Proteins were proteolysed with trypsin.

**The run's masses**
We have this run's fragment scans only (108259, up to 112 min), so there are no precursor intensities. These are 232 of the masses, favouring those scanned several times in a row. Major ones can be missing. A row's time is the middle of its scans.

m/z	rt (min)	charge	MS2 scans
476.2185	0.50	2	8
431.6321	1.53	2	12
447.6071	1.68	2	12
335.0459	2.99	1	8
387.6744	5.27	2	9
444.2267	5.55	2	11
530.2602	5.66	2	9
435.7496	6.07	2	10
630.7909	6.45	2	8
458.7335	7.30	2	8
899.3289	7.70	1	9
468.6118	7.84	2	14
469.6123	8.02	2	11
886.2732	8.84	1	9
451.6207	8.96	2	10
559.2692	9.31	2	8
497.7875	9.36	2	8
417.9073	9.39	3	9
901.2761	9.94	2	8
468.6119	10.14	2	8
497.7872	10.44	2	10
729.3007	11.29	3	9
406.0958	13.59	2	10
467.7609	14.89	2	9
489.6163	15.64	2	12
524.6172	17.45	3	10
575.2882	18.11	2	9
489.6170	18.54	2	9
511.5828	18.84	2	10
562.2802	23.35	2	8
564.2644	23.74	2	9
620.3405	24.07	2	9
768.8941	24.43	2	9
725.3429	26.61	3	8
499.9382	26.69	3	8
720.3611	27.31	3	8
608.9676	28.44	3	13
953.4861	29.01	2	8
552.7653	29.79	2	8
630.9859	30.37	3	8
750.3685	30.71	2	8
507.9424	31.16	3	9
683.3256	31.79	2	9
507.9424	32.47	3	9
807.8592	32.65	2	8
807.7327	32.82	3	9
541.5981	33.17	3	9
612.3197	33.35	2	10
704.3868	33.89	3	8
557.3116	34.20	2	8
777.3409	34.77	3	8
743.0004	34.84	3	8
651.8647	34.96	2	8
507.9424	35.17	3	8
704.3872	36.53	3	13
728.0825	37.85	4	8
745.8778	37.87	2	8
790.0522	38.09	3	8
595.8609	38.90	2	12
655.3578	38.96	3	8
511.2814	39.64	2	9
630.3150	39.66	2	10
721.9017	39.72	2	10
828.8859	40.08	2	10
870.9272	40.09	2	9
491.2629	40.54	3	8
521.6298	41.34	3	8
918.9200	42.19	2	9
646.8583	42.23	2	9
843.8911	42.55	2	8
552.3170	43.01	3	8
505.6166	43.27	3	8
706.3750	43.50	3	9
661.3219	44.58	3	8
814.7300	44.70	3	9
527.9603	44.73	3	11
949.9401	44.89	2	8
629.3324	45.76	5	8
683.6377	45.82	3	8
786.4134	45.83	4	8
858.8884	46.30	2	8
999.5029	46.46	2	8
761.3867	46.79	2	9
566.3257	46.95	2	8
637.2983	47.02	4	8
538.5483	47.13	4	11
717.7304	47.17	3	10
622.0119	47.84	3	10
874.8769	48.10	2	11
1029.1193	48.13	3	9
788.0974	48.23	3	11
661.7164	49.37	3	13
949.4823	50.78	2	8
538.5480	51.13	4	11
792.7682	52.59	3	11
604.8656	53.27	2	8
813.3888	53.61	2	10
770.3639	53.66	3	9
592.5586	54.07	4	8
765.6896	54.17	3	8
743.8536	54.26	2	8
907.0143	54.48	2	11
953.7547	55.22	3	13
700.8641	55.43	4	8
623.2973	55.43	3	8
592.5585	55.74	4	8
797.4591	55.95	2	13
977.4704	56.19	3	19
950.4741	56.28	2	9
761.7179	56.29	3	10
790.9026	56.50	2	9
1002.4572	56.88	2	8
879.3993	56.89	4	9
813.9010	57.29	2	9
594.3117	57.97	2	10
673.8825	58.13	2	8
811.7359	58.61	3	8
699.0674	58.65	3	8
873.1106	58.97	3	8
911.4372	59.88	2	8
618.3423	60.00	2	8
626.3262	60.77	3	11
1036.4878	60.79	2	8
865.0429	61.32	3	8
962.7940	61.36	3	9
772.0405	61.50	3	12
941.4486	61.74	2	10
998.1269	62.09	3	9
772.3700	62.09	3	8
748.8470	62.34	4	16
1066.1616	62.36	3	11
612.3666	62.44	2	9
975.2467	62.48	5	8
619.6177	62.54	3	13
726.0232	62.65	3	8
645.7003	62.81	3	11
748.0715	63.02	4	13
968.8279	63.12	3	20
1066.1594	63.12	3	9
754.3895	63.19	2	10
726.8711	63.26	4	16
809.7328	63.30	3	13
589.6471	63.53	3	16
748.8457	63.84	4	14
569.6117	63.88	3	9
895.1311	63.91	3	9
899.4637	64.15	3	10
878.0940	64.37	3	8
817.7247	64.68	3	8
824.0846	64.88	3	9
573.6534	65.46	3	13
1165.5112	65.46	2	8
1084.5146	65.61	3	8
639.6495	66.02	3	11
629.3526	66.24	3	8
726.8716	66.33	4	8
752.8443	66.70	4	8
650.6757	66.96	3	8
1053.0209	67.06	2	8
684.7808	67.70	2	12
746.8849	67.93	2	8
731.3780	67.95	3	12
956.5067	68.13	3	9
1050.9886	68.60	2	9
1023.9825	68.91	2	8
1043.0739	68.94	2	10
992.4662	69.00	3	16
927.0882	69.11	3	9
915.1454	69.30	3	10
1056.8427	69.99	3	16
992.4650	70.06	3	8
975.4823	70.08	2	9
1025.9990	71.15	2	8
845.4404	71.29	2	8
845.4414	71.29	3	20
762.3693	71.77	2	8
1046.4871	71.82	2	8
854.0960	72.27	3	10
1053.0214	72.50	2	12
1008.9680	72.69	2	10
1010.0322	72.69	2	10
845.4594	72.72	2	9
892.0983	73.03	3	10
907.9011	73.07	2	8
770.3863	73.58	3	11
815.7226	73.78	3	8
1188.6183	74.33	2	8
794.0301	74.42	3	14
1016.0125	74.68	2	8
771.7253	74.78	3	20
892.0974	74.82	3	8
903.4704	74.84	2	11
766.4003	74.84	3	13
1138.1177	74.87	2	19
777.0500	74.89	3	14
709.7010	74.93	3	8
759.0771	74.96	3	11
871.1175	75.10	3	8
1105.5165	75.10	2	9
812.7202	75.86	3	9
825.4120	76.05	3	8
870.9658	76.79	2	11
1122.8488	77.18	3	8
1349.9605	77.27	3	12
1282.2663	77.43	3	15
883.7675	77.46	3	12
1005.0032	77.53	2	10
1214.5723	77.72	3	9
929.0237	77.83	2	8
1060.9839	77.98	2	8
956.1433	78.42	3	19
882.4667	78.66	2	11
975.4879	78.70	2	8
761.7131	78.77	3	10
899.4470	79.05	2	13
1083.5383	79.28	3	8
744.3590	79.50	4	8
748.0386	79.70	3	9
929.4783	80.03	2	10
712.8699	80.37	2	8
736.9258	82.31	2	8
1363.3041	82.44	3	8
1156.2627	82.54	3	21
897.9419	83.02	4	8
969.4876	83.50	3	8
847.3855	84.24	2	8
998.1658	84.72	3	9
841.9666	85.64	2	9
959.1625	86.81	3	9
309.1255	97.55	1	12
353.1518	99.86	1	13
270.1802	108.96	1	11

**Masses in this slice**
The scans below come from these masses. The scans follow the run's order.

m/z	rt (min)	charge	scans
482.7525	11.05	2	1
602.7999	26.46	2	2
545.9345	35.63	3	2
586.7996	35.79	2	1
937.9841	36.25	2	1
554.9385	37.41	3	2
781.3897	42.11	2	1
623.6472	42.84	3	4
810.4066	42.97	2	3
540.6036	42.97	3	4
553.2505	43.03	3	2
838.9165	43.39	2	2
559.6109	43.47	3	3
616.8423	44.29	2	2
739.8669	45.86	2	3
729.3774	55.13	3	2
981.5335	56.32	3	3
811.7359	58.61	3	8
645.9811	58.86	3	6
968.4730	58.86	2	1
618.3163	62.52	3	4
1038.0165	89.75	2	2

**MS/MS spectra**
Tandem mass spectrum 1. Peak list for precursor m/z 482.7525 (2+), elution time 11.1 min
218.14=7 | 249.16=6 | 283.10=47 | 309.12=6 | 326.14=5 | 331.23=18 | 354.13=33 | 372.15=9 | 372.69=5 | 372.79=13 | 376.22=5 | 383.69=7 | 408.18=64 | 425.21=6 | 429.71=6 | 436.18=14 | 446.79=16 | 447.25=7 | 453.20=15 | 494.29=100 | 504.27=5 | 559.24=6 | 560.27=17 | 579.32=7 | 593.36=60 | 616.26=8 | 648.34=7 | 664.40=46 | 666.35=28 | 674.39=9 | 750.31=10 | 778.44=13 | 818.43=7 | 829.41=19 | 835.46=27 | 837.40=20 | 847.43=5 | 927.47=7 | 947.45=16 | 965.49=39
Sequences that fit:
1) EGNAVYLAK - very strong, 99%
Fragment assignments: 218.14: y2, 283.10: b3-H2O, 331.23: y3, 354.13: b4-H2O, 372.15: b4, 447.25: internal AVYL, 453.20: b5-H2O, 494.29: y4, 593.36: y5, 616.26: b6-H2O, 664.40: y6, 778.44: y7, 818.43: y8-NH3, 835.46: y8

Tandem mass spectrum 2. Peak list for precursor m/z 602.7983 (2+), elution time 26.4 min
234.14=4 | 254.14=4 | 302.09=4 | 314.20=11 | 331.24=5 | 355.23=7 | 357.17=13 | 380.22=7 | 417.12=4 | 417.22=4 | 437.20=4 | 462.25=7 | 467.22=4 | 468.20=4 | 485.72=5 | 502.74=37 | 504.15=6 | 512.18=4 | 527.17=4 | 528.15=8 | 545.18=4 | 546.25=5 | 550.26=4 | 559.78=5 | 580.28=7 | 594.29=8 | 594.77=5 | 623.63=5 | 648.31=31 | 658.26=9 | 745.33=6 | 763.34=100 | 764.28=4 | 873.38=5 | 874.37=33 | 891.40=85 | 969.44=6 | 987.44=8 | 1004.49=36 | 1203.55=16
Sequences that fit:
1) SILQDGEDISK - very strong, 99%
Fragment assignments: 234.14: y2, 314.20: b3, 355.23: internal ILQ, 357.17: internal LQD, 417.12: internal DGED, 437.20: y8-H2O 2+, 462.25: y4, 502.74: y9 2+, 594.29: precursor-NH3 2+, 648.31: y6, 745.33: y7-H2O, 763.34: y7, 873.38: y8-H2O, 874.37: y8-NH3, 891.40: y8, 987.44: y9-NH3, 1004.49: y9

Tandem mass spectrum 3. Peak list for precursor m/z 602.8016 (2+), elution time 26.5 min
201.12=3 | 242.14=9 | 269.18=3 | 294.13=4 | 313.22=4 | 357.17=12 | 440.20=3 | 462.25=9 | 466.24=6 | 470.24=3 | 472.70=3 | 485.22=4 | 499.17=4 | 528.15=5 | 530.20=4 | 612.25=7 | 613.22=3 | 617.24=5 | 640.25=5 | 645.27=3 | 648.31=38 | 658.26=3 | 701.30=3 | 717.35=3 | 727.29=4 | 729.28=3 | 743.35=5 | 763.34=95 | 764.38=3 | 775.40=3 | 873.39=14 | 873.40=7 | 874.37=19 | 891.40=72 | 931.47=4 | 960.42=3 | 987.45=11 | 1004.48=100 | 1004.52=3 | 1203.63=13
Same precursor as scan 2 and at about the same time. Recurring here: that scan's y4, y6, y7, y8 and y9.
Sequences that fit:
1) SILQDGEDISK - very strong, 99%
Fragment assignments: 462.25: y4, 648.31: y6, 743.35: b7, 763.34: y7, 873.40: y8-H2O, 874.37: y8-NH3, 891.40: y8, 987.45: y9-NH3, 1004.48: y9

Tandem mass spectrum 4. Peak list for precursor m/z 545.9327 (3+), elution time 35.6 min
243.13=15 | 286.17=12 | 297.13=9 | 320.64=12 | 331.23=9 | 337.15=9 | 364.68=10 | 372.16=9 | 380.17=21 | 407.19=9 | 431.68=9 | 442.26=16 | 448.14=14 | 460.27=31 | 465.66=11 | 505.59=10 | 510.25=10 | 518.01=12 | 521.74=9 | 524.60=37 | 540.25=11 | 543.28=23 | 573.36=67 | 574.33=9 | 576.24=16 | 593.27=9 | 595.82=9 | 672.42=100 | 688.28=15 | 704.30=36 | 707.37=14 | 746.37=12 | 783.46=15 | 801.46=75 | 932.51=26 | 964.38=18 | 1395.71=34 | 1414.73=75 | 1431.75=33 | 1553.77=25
Sequences that fit:
1) GM[+15.9949]QDKQMEVLEAIK - very strong, 99%
Fragment assignments: 331.23: y3, 442.26: y4-H2O, 460.27: y4, 524.60: precursor-CH4SO 3+, 540.25: precursor-NH3 3+, 573.36: y5, 576.24: b5, 672.42: y6, 704.30: b6, 707.37: y12-H2O 2+, 783.46: y7-H2O, 801.46: y7, 932.51: y8, 964.38: b8, 1414.73: y12-NH3, 1431.75: y12

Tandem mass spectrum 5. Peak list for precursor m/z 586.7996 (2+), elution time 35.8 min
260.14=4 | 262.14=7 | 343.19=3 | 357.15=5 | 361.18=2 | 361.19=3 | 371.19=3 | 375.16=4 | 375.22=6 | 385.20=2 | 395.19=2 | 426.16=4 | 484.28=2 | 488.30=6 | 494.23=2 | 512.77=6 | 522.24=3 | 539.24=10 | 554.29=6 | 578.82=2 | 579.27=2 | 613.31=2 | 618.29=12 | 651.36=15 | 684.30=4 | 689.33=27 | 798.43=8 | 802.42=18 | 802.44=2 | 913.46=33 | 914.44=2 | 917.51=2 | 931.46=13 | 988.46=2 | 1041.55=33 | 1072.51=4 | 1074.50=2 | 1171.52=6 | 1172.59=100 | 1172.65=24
Sequences that fit:
1) MKDFYILDK - very strong, 99%
Fragment assignments: 260.14: b2, 262.14: y2, 357.15: b3-H2O, 375.16: b3, 375.22: y3, 426.16: internal DFY, 488.30: y4, 494.23: a4, 512.77: y8-NH3 2+, 522.24: b4, 539.24: internal DFYI, 651.36: y5, 798.43: y6, 913.46: y7, 1041.55: y8, 1172.59: precursor

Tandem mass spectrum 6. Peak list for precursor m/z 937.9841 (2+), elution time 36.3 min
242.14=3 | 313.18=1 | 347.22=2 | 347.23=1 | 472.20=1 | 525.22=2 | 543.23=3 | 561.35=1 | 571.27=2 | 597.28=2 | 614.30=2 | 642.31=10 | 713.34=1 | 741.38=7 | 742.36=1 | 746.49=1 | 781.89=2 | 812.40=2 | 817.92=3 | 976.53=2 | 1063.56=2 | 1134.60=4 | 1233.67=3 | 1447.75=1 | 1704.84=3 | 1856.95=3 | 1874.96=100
Sequences that fit:
1) GLAADDVVASDDGKTLTVK - very strong, 99%
Fragment assignments: 347.23: y3, 525.22: b6-H2O, 543.23: b6, 561.35: y5, 642.31: b7, 741.38: b8, 746.49: y7, 781.89: y15 2+, 812.40: b9, 976.53: y9, 1063.56: y10, 1134.60: y11, 1233.67: y12, 1447.75: y14, 1704.84: y17, 1874.96: precursor

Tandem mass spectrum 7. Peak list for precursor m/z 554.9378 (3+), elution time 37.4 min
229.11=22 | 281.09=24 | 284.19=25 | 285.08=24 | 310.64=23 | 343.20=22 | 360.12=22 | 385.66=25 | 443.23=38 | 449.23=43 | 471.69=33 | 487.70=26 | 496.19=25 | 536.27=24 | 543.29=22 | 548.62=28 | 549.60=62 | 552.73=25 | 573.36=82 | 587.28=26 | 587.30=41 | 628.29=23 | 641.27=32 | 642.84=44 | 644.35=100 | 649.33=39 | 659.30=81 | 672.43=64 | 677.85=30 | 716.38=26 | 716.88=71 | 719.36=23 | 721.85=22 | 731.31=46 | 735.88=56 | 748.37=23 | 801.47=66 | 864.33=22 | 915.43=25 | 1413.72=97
Sequences that fit:
1) [+43.0058]-GMQDKQMEVLEAIK - very weak, 35%
2) something else - moderate, 65%
Fragment assignments: 573.36: y5, 672.43: y6, 731.31: b6, 801.47: y7

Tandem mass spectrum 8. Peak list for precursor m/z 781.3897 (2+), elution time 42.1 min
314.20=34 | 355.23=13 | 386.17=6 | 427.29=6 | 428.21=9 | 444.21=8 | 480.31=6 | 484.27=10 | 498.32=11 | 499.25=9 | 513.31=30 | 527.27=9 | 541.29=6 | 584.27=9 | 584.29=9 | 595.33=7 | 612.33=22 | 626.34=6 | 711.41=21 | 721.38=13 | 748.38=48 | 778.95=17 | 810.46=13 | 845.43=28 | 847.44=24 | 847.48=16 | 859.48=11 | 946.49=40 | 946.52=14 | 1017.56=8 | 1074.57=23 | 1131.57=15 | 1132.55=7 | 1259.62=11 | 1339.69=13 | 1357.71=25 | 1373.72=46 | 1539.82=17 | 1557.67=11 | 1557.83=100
Sequences that fit: no reliable match

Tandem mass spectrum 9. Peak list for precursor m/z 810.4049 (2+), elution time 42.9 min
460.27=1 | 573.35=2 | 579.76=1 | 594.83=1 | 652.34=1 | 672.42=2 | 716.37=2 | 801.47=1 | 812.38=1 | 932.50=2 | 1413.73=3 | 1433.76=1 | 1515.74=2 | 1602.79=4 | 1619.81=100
Compared with scan 4, the neutral mass is about 15.98 Da lighter. Shared peaks include scan 4's y4, y5, y6, y7 and y8.
Sequences that fit:
1) GMQDKQMEVLEAIK - strong, 90%
Fragment assignments: 460.27: y4, 573.35: y5, 594.83: y10 2+, 652.34: y11 2+, 672.42: y6, 716.37: y12 2+, 801.47: y7, 932.50: y8, 1413.73: y12-H2O, 1619.81: precursor

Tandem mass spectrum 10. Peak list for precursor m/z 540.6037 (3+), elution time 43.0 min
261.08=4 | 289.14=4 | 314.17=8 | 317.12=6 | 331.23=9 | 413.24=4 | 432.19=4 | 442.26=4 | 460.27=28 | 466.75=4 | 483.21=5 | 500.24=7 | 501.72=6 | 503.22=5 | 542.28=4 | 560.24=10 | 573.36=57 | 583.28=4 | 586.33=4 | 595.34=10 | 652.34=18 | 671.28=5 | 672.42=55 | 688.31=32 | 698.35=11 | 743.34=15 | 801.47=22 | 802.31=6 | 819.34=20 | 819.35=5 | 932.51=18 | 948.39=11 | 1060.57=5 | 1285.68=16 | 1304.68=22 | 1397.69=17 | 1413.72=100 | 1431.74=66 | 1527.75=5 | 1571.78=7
The same neutral mass as scan 9, at another charge and at about the same time. Shared peaks include that scan's y4, y5, y6, y7, y8 and y11 2+.
Sequences that fit:
1) GMQDKQMEVLEAIK - very strong, 99%
Fragment assignments: 314.17: internal LEA, 317.12: b3, 331.23: y3, 413.24: internal VLEA, 442.26: y4-H2O, 460.27: y4, 466.75: y8 2+, 500.24: internal QDKQ, 560.24: b5, 573.36: y5, 586.33: y10-NH3 2+, 652.34: y11 2+, 671.28: b6-NH3, 672.42: y6, 688.31: b6, 801.47: y7, 802.31: b7-NH3, 819.35: b7, 932.51: y8, 948.39: b8, 1060.57: y9, 1285.68: y11-H2O, 1413.72: y12-H2O, 1431.74: y12

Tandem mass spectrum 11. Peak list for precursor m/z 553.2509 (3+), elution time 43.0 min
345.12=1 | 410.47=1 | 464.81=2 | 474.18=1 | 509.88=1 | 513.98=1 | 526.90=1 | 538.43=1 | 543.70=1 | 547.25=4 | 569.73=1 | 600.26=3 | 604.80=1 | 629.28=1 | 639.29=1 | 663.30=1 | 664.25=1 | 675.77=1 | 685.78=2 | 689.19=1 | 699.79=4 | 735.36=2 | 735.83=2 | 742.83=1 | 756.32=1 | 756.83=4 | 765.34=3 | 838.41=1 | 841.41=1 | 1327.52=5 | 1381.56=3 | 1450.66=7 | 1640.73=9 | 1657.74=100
Sequences that fit:
1) GMQDKQMEVLEAIK and a calcium ion in place of two protons (+37.947 Da), position not fixed by the fragments - very weak, 35%
2) something else - moderate, 65%
Fragment assignments: 547.25: precursor-H2O 3+, 604.80: y10-H2O 2+, 699.79: b12 2+, 735.36: y12 2+, 756.32: b13 2+, 1327.52: b11, 1381.56: b12-NH3

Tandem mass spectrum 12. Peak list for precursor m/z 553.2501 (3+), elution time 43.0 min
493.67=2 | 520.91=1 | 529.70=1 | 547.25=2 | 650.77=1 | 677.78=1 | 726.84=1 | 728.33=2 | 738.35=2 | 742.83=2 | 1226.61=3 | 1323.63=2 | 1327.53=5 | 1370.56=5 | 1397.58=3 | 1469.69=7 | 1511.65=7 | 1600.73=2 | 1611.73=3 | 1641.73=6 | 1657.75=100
Sequences that fit:
1) GMQDKQMEVLEAIK + a calcium ion in place of two protons (+37.947 Da) (site open) - weak, 40%
2) something else - weak, 60%
Fragment assignments: 493.67: b8 2+, 547.25: precursor-H2O 3+, 726.84: y12-NH3 2+, 1226.61: y10, 1323.63: y11-H2O, 1327.53: b11, 1469.69: y12, 1511.65: b13, 1600.73: y13, 1657.75: precursor

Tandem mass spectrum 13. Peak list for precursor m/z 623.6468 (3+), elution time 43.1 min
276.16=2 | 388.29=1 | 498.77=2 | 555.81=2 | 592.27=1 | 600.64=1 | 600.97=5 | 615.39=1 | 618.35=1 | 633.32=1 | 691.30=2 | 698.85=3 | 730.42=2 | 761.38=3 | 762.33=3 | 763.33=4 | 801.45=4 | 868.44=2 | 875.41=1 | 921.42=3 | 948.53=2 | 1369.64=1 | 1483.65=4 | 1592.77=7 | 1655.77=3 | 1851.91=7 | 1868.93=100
Sequences that fit:
1) RLFVVDAFC[+57.0215]GANKDTR - strong, 90%
Fragment assignments: 276.16: y2, 615.39: b5, 633.32: y5, 730.42: b6, 761.38: y7, 801.45: b7, 921.42: y8, 948.53: b8, 1868.93: precursor

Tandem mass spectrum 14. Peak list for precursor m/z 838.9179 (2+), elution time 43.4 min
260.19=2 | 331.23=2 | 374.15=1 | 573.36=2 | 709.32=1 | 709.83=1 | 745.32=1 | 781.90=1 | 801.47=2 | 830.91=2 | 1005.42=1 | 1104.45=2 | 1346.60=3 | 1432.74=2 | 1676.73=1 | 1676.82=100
Sequences that fit:
1) [+57.0215]-GMQDKQMEVLEAIK - weak, 40%
2) something else - weak, 60%
Fragment assignments: 331.23: y3, 374.15: b3, 573.36: y5, 709.32: b12 2+, 745.32: b6, 781.90: y13 2+, 801.47: y7, 1005.42: b8, 1346.60: b11, 1676.82: precursor

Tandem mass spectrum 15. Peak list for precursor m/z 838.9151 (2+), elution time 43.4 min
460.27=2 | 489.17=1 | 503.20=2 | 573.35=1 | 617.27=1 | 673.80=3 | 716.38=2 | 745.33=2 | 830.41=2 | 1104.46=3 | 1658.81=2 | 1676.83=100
Sequences that fit:
1) [+57.0215]-GMQDKQMEVLEAIK - very weak, 30%
2) GM[+57.0215]QDKQMEVLEAIK - very weak, 5%
3) something else - moderate, 65%
Too few site-determining ions to place the modification firmly.
Fragment assignments for the first candidate: 460.27: y4, 489.17: b4, 503.20: b8 2+, 573.35: y5, 617.27: b5, 673.80: b11 2+, 716.38: y12 2+, 745.33: b6, 830.41: precursor-NH3 2+, 1104.46: b9

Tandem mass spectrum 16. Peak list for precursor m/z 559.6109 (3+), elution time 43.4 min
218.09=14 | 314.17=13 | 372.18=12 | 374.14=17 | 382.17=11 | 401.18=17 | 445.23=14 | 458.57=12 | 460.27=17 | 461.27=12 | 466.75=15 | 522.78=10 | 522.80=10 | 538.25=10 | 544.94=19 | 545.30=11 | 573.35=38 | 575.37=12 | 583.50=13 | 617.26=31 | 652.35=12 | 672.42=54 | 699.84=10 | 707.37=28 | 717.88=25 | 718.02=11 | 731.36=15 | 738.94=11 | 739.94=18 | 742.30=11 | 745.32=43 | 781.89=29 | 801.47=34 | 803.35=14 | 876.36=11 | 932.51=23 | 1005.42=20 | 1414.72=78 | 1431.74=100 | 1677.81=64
Relative to scan 9, the neutral mass is about 57.02 Da heavier. Shared peaks include that scan's y4, y5, y6, y7, y8 and y11 2+.
Sequences that fit:
1) [+57.0215]-GMQDKQMEVLEAIK - strong, 85%
2) something else - very weak, 15%
Fragment assignments: 218.09: a2, 314.17: internal LEA, 374.14: b3, 460.27: y4, 466.75: y8 2+, 573.35: y5, 617.26: b5, 652.35: y11 2+, 672.42: y6, 707.37: y12-H2O 2+, 745.32: b6, 781.89: y13 2+, 801.47: y7, 876.36: b7, 932.51: y8, 1005.42: b8, 1414.72: y12-NH3, 1431.74: y12

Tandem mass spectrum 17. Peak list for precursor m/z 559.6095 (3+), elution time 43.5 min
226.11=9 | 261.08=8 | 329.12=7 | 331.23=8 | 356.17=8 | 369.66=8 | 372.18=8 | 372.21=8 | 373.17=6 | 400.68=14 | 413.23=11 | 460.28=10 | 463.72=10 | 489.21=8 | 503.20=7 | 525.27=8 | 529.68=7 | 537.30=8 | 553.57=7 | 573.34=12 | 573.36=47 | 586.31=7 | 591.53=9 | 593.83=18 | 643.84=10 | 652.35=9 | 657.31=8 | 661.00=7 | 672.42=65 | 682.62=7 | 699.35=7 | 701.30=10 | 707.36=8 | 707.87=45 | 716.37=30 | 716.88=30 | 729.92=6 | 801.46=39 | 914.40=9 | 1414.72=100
The same precursor as scan 16 and at about the same time. Recurring here: scan 16's y4, y5, y6, y7 and y11 2+.
Sequences that fit:
1) [+57.0215]-GMQDKQMEVLEAIK - moderate, 65%
2) GM[+57.0215]QDKQMEVLEAIK - very weak, 5%
3) something else - very weak, 30%
Too few site-determining ions to place the modification firmly.
Fragment assignments for the first candidate: 331.23: y3, 373.17: b6 2+, 413.23: internal VLEA, 460.28: y4, 503.20: b8 2+, 573.36: y5, 586.31: y10-NH3 2+, 643.84: y11-NH3 2+, 652.35: y11 2+, 672.42: y6, 707.36: y12-H2O 2+, 707.87: y12-NH3 2+, 716.37: y12 2+, 801.46: y7, 1414.72: y12-NH3

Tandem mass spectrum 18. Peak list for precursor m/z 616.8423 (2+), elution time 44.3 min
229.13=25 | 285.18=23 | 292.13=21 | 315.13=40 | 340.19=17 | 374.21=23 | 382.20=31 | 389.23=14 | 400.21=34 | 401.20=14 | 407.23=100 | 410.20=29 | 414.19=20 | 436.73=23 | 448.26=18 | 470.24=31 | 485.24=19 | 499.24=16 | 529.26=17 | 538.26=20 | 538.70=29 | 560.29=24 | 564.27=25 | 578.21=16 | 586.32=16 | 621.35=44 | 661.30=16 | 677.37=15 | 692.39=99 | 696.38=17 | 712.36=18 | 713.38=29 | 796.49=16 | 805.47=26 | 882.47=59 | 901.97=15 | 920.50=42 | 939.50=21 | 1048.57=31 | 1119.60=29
Sequences that fit:
1) LAGADIATIPYK - very strong, 99%
Fragment assignments: 374.21: internal IPY, 401.20: internal DIAT, 407.23: y3, 410.20: b5-H2O, 560.29: y11 2+, 621.35: y5, 692.39: y6, 713.38: b8, 805.47: y7, 920.50: y8, 1048.57: y10, 1119.60: y11

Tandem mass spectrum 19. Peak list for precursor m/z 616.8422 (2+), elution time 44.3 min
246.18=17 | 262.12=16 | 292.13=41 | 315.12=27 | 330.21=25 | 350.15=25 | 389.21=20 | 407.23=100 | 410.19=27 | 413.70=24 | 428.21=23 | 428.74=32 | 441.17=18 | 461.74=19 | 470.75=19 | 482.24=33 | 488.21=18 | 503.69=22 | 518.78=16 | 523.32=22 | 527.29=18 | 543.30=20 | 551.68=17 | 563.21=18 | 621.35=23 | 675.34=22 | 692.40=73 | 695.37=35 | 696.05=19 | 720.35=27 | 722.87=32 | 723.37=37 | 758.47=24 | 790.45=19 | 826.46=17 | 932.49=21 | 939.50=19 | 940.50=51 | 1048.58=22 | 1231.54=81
Same precursor as scan 18 and at about the same time. Recurring here: that scan's y3, y5 and y6.
Sequences that fit:
1) LAGADIATIPYK - moderate, 80%
2) something else - very weak, 20%
Fragment assignments: 389.21: y3-H2O, 407.23: y3, 428.21: b5, 621.35: y5, 692.40: y6, 695.37: b8-H2O, 826.46: b9

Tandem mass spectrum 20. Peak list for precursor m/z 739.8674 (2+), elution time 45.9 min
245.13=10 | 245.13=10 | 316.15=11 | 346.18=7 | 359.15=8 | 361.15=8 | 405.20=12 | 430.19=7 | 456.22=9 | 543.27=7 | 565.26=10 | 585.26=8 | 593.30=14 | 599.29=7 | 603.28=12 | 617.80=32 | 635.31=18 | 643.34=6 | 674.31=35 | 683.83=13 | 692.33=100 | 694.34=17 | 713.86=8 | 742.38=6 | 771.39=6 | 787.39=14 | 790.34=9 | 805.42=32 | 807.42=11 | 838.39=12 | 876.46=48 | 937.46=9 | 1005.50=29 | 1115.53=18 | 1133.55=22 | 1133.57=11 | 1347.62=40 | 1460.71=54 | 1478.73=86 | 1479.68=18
Sequences that fit:
1) IMTQEALGMVETR - very strong, 99%
Fragment assignments: 245.13: b2, 346.18: b3, 359.15: internal TQE, 361.15: internal MTQ, 405.20: y3, 430.19: internal TQEA, 456.22: b4-H2O, 585.26: b5-H2O, 603.28: b5, 617.80: y11 2+, 635.31: y5, 674.31: b6, 692.33: y6, 787.39: b7, 805.42: y7, 876.46: y8, 1005.50: y9, 1115.53: y10-H2O, 1133.57: y10, 1347.62: y12-H2O, 1478.73: precursor

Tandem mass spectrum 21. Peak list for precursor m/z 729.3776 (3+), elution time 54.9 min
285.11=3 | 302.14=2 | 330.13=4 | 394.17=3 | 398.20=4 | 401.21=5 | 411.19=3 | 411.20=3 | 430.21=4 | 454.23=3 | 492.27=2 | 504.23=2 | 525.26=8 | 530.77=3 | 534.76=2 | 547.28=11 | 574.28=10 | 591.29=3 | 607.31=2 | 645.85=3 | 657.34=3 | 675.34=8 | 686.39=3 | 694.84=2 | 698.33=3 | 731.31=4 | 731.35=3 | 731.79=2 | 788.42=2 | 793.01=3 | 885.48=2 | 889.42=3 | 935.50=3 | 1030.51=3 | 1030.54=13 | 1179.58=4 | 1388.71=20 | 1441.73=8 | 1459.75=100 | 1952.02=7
Sequences that fit: not identified

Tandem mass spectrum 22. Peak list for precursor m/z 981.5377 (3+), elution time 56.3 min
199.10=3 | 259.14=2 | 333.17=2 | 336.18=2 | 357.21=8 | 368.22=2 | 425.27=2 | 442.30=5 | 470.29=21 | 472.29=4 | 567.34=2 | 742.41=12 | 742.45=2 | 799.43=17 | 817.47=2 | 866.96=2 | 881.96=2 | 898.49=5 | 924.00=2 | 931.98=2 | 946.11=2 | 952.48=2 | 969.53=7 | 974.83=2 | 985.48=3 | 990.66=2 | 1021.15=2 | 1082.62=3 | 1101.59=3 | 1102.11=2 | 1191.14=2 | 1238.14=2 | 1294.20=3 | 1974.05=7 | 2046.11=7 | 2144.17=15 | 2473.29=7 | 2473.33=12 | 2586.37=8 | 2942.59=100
Sequences that fit:
1) SGIVLPGQAQEKPQQAEVIAVGPGGVVEGK - strong, 90%
Fragment assignments: 357.21: b4, 442.30: a5, 470.29: b5, 567.34: b6, 742.41: y8, 799.43: y9, 898.49: y10, 969.53: y11, 1082.62: y12, 1974.05: b19, 2144.17: b21, 2473.29: y25, 2586.37: y26, 2942.59: precursor

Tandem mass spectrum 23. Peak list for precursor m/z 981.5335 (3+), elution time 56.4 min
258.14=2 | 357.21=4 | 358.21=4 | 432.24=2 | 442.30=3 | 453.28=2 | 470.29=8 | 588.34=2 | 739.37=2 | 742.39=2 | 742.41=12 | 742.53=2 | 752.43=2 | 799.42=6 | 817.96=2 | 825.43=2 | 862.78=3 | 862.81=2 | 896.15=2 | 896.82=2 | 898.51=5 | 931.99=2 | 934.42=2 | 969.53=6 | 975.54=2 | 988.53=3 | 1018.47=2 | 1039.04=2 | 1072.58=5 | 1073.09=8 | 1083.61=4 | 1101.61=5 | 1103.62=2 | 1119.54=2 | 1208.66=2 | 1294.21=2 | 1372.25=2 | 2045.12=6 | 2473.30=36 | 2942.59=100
The same precursor as scan 22 and at about the same time. Shared peaks include scan 22's b4, b5, y8, y9, y10, y11 and y25.
Sequences that fit:
1) SGIVLPGQAQEKPQQAEVIAVGPGGVVEGK - strong, 90%
Fragment assignments: 357.21: b4, 470.29: b5, 588.34: y6, 742.41: y8, 752.43: b8, 799.42: y9, 898.51: y10, 969.53: y11, 975.54: precursor-H2O 3+, 1072.58: b21 2+, 1073.09: b21 2+ isotope, 1208.66: b12, 2045.12: b20, 2473.30: y25, 2942.59: precursor

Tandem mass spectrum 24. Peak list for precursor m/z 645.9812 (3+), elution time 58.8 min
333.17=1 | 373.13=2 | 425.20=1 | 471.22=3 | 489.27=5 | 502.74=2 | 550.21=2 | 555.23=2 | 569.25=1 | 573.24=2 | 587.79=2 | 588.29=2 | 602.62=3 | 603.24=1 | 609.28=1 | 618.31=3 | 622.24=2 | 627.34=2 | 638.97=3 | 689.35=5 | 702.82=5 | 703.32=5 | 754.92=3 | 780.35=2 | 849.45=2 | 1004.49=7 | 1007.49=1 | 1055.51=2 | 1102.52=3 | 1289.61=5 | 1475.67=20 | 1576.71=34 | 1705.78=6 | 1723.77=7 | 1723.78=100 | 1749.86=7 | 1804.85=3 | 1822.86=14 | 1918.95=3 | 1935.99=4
Sequences that fit:
1) IVFTADDAVEWAERGEK - very strong, 99%
Fragment assignments: 333.17: y3, 489.27: y4, 502.74: y8 2+, 587.79: y10 2+, 588.29: y10 2+ isotope, 618.31: y5, 689.35: y6, 702.82: y12 2+, 703.32: y12 2+ isotope, 780.35: y14-NH3 2+, 1004.49: y8, 1289.61: y11, 1475.67: y13, 1576.71: y14, 1705.78: y15-H2O, 1723.78: y15, 1804.85: y16-H2O, 1822.86: y16

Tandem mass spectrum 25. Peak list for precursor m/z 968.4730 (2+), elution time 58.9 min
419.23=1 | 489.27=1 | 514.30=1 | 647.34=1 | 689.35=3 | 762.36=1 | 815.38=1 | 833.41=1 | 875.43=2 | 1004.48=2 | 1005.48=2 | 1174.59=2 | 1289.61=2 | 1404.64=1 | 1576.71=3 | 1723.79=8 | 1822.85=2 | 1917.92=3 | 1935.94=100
The same neutral mass as scan 24, at another charge and at about the same time. Shared peaks include that scan's y4, y6, y8, y11, y14, y15 and y16.
Sequences that fit:
1) IVFTADDAVEWAERGEK - very strong, 99%
Fragment assignments: 419.23: internal VFTA, 489.27: y4, 514.30: b5-H2O, 647.34: b6, 689.35: y6, 762.36: b7, 815.38: b8-H2O, 833.41: b8, 875.43: y7, 1004.48: y8, 1005.48: y8 isotope, 1174.59: y10, 1289.61: y11, 1404.64: y12, 1576.71: y14, 1723.79: y15, 1822.85: y16, 1935.94: precursor

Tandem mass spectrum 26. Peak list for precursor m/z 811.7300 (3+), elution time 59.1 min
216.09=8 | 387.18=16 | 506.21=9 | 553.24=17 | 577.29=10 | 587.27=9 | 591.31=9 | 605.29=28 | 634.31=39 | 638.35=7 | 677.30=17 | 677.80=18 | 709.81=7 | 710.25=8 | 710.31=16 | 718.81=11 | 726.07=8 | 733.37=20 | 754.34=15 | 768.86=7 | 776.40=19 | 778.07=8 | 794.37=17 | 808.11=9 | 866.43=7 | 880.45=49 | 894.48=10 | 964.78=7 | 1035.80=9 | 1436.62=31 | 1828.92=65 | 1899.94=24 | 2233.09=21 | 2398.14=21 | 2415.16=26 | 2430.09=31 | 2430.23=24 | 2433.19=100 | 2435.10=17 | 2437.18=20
Sequences that fit:
1) ELRDTEVDM[+15.9949]FTTVFVGNSQTK - strong, 90%
Fragment assignments: 553.24: b9 2+, 577.29: y5, 591.31: y11 2+, 634.31: y6, 677.30: b11 2+, 677.80: b11 2+ isotope, 718.81: b12-H2O 2+, 733.37: y7, 880.45: y8, 1436.62: b12-H2O

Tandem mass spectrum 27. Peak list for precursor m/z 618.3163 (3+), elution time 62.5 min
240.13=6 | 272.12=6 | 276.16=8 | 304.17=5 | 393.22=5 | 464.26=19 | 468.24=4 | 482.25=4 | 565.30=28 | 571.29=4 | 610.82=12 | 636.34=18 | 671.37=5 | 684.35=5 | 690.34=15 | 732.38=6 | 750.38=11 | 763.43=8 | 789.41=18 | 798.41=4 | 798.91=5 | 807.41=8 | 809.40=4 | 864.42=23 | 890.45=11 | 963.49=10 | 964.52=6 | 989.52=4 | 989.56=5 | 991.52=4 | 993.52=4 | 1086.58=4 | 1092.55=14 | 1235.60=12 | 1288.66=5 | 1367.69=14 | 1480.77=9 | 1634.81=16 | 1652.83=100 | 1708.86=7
Sequences that fit:
1) TVGDLFKEVGGNATAFAR - very strong, 99%
Fragment assignments: 393.22: y3, 464.26: y4, 468.24: b5-H2O, 482.25: y10 2+, 565.30: y5, 610.82: y12 2+, 636.34: y6, 684.35: y13 2+, 732.38: y7-H2O, 750.38: y7, 789.41: y8-H2O, 798.41: y15 2+, 798.91: y15 2+ isotope, 807.41: y8, 864.42: y9, 890.45: b8, 963.49: y10, 989.52: b9, 1092.55: y11, 1288.66: b13, 1367.69: y13, 1480.77: y14, 1634.81: y16-H2O, 1652.83: y16

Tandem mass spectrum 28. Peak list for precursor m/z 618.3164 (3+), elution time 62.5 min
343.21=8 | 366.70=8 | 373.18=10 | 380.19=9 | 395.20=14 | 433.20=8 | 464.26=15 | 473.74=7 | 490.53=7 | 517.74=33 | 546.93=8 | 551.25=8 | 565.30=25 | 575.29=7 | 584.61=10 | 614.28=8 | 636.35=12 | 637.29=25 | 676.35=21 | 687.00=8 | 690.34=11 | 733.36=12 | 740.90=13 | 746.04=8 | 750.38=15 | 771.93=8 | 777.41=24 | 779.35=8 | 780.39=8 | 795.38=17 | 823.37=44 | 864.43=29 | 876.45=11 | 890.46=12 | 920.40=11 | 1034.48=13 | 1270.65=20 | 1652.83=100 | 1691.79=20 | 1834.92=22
The same precursor as scan 27 and at about the same time. The peaks in common include that scan's b8, y4, y5, y6, y7, y9 and y16.
Sequences that fit:
1) TVGDLFKEVGGNATAFAR - very strong, 99%
Fragment assignments: 373.18: b4, 395.20: y8-H2O 2+, 464.26: y4, 473.74: y10-NH3 2+, 565.30: y5, 636.35: y6, 733.36: y7-NH3, 740.90: y14 2+, 750.38: y7, 864.43: y9, 876.45: y17 2+, 890.46: b8, 1270.65: b13-H2O, 1652.83: y16

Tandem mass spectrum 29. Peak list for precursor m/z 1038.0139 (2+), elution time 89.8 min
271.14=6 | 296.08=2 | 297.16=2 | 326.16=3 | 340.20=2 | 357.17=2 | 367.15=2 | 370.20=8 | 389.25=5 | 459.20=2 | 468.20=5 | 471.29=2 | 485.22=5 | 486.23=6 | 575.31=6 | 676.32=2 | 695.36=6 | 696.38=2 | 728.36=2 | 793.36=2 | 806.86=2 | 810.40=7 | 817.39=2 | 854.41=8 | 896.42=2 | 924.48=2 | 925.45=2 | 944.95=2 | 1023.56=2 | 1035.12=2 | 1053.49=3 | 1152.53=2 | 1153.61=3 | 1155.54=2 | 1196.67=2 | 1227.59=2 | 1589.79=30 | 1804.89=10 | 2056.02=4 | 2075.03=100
Sequences that fit:
1) GNVVDPLDIVEEYGADTLR - strong, 90%
Fragment assignments: 271.14: b3, 370.20: b4, 389.25: y3, 468.20: b5-NH3, 485.22: b5, 575.31: y5, 695.36: b7, 793.36: b8-NH3, 810.40: b8, 1053.49: y9, 1152.53: y10, 1804.89: y16

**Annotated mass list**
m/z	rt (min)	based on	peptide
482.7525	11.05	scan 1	EGNAVYLAK
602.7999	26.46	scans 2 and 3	SILQDGEDISK
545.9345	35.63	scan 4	GM[+15.9949]QDKQMEVLEAIK
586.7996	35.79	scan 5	MKDFYILDK
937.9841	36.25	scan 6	GLAADDVVASDDGKTLTVK
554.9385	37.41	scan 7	[+43.0058]-GMQDKQMEVLEAIK (only a guess)
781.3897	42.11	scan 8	unlabelled
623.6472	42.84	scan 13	RLFVVDAFC[+57.0215]GANKDTR
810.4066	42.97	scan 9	GMQDKQMEVLEAIK
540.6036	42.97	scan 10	GMQDKQMEVLEAIK
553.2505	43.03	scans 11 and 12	GMQDKQMEVLEAIK, carrying a calcium ion in place of two protons (+37.947 Da) at an undetermined site (only a guess)
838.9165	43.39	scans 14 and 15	[+57.0215]-GMQDKQMEVLEAIK (only a guess)
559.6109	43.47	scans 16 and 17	[+57.0215]-GMQDKQMEVLEAIK
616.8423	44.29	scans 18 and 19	LAGADIATIPYK
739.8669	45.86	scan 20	IMTQEALGMVETR
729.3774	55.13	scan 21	unlabelled
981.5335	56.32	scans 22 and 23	SGIVLPGQAQEKPQQAEVIAVGPGGVVEGK
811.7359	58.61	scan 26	ELRDTEVDM[+15.9949]FTTVFVGNSQTK
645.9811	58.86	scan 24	IVFTADDAVEWAERGEK
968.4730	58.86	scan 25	IVFTADDAVEWAERGEK
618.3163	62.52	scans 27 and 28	TVGDLFKEVGGNATAFAR
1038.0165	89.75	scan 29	GNVVDPLDIVEEYGADTLR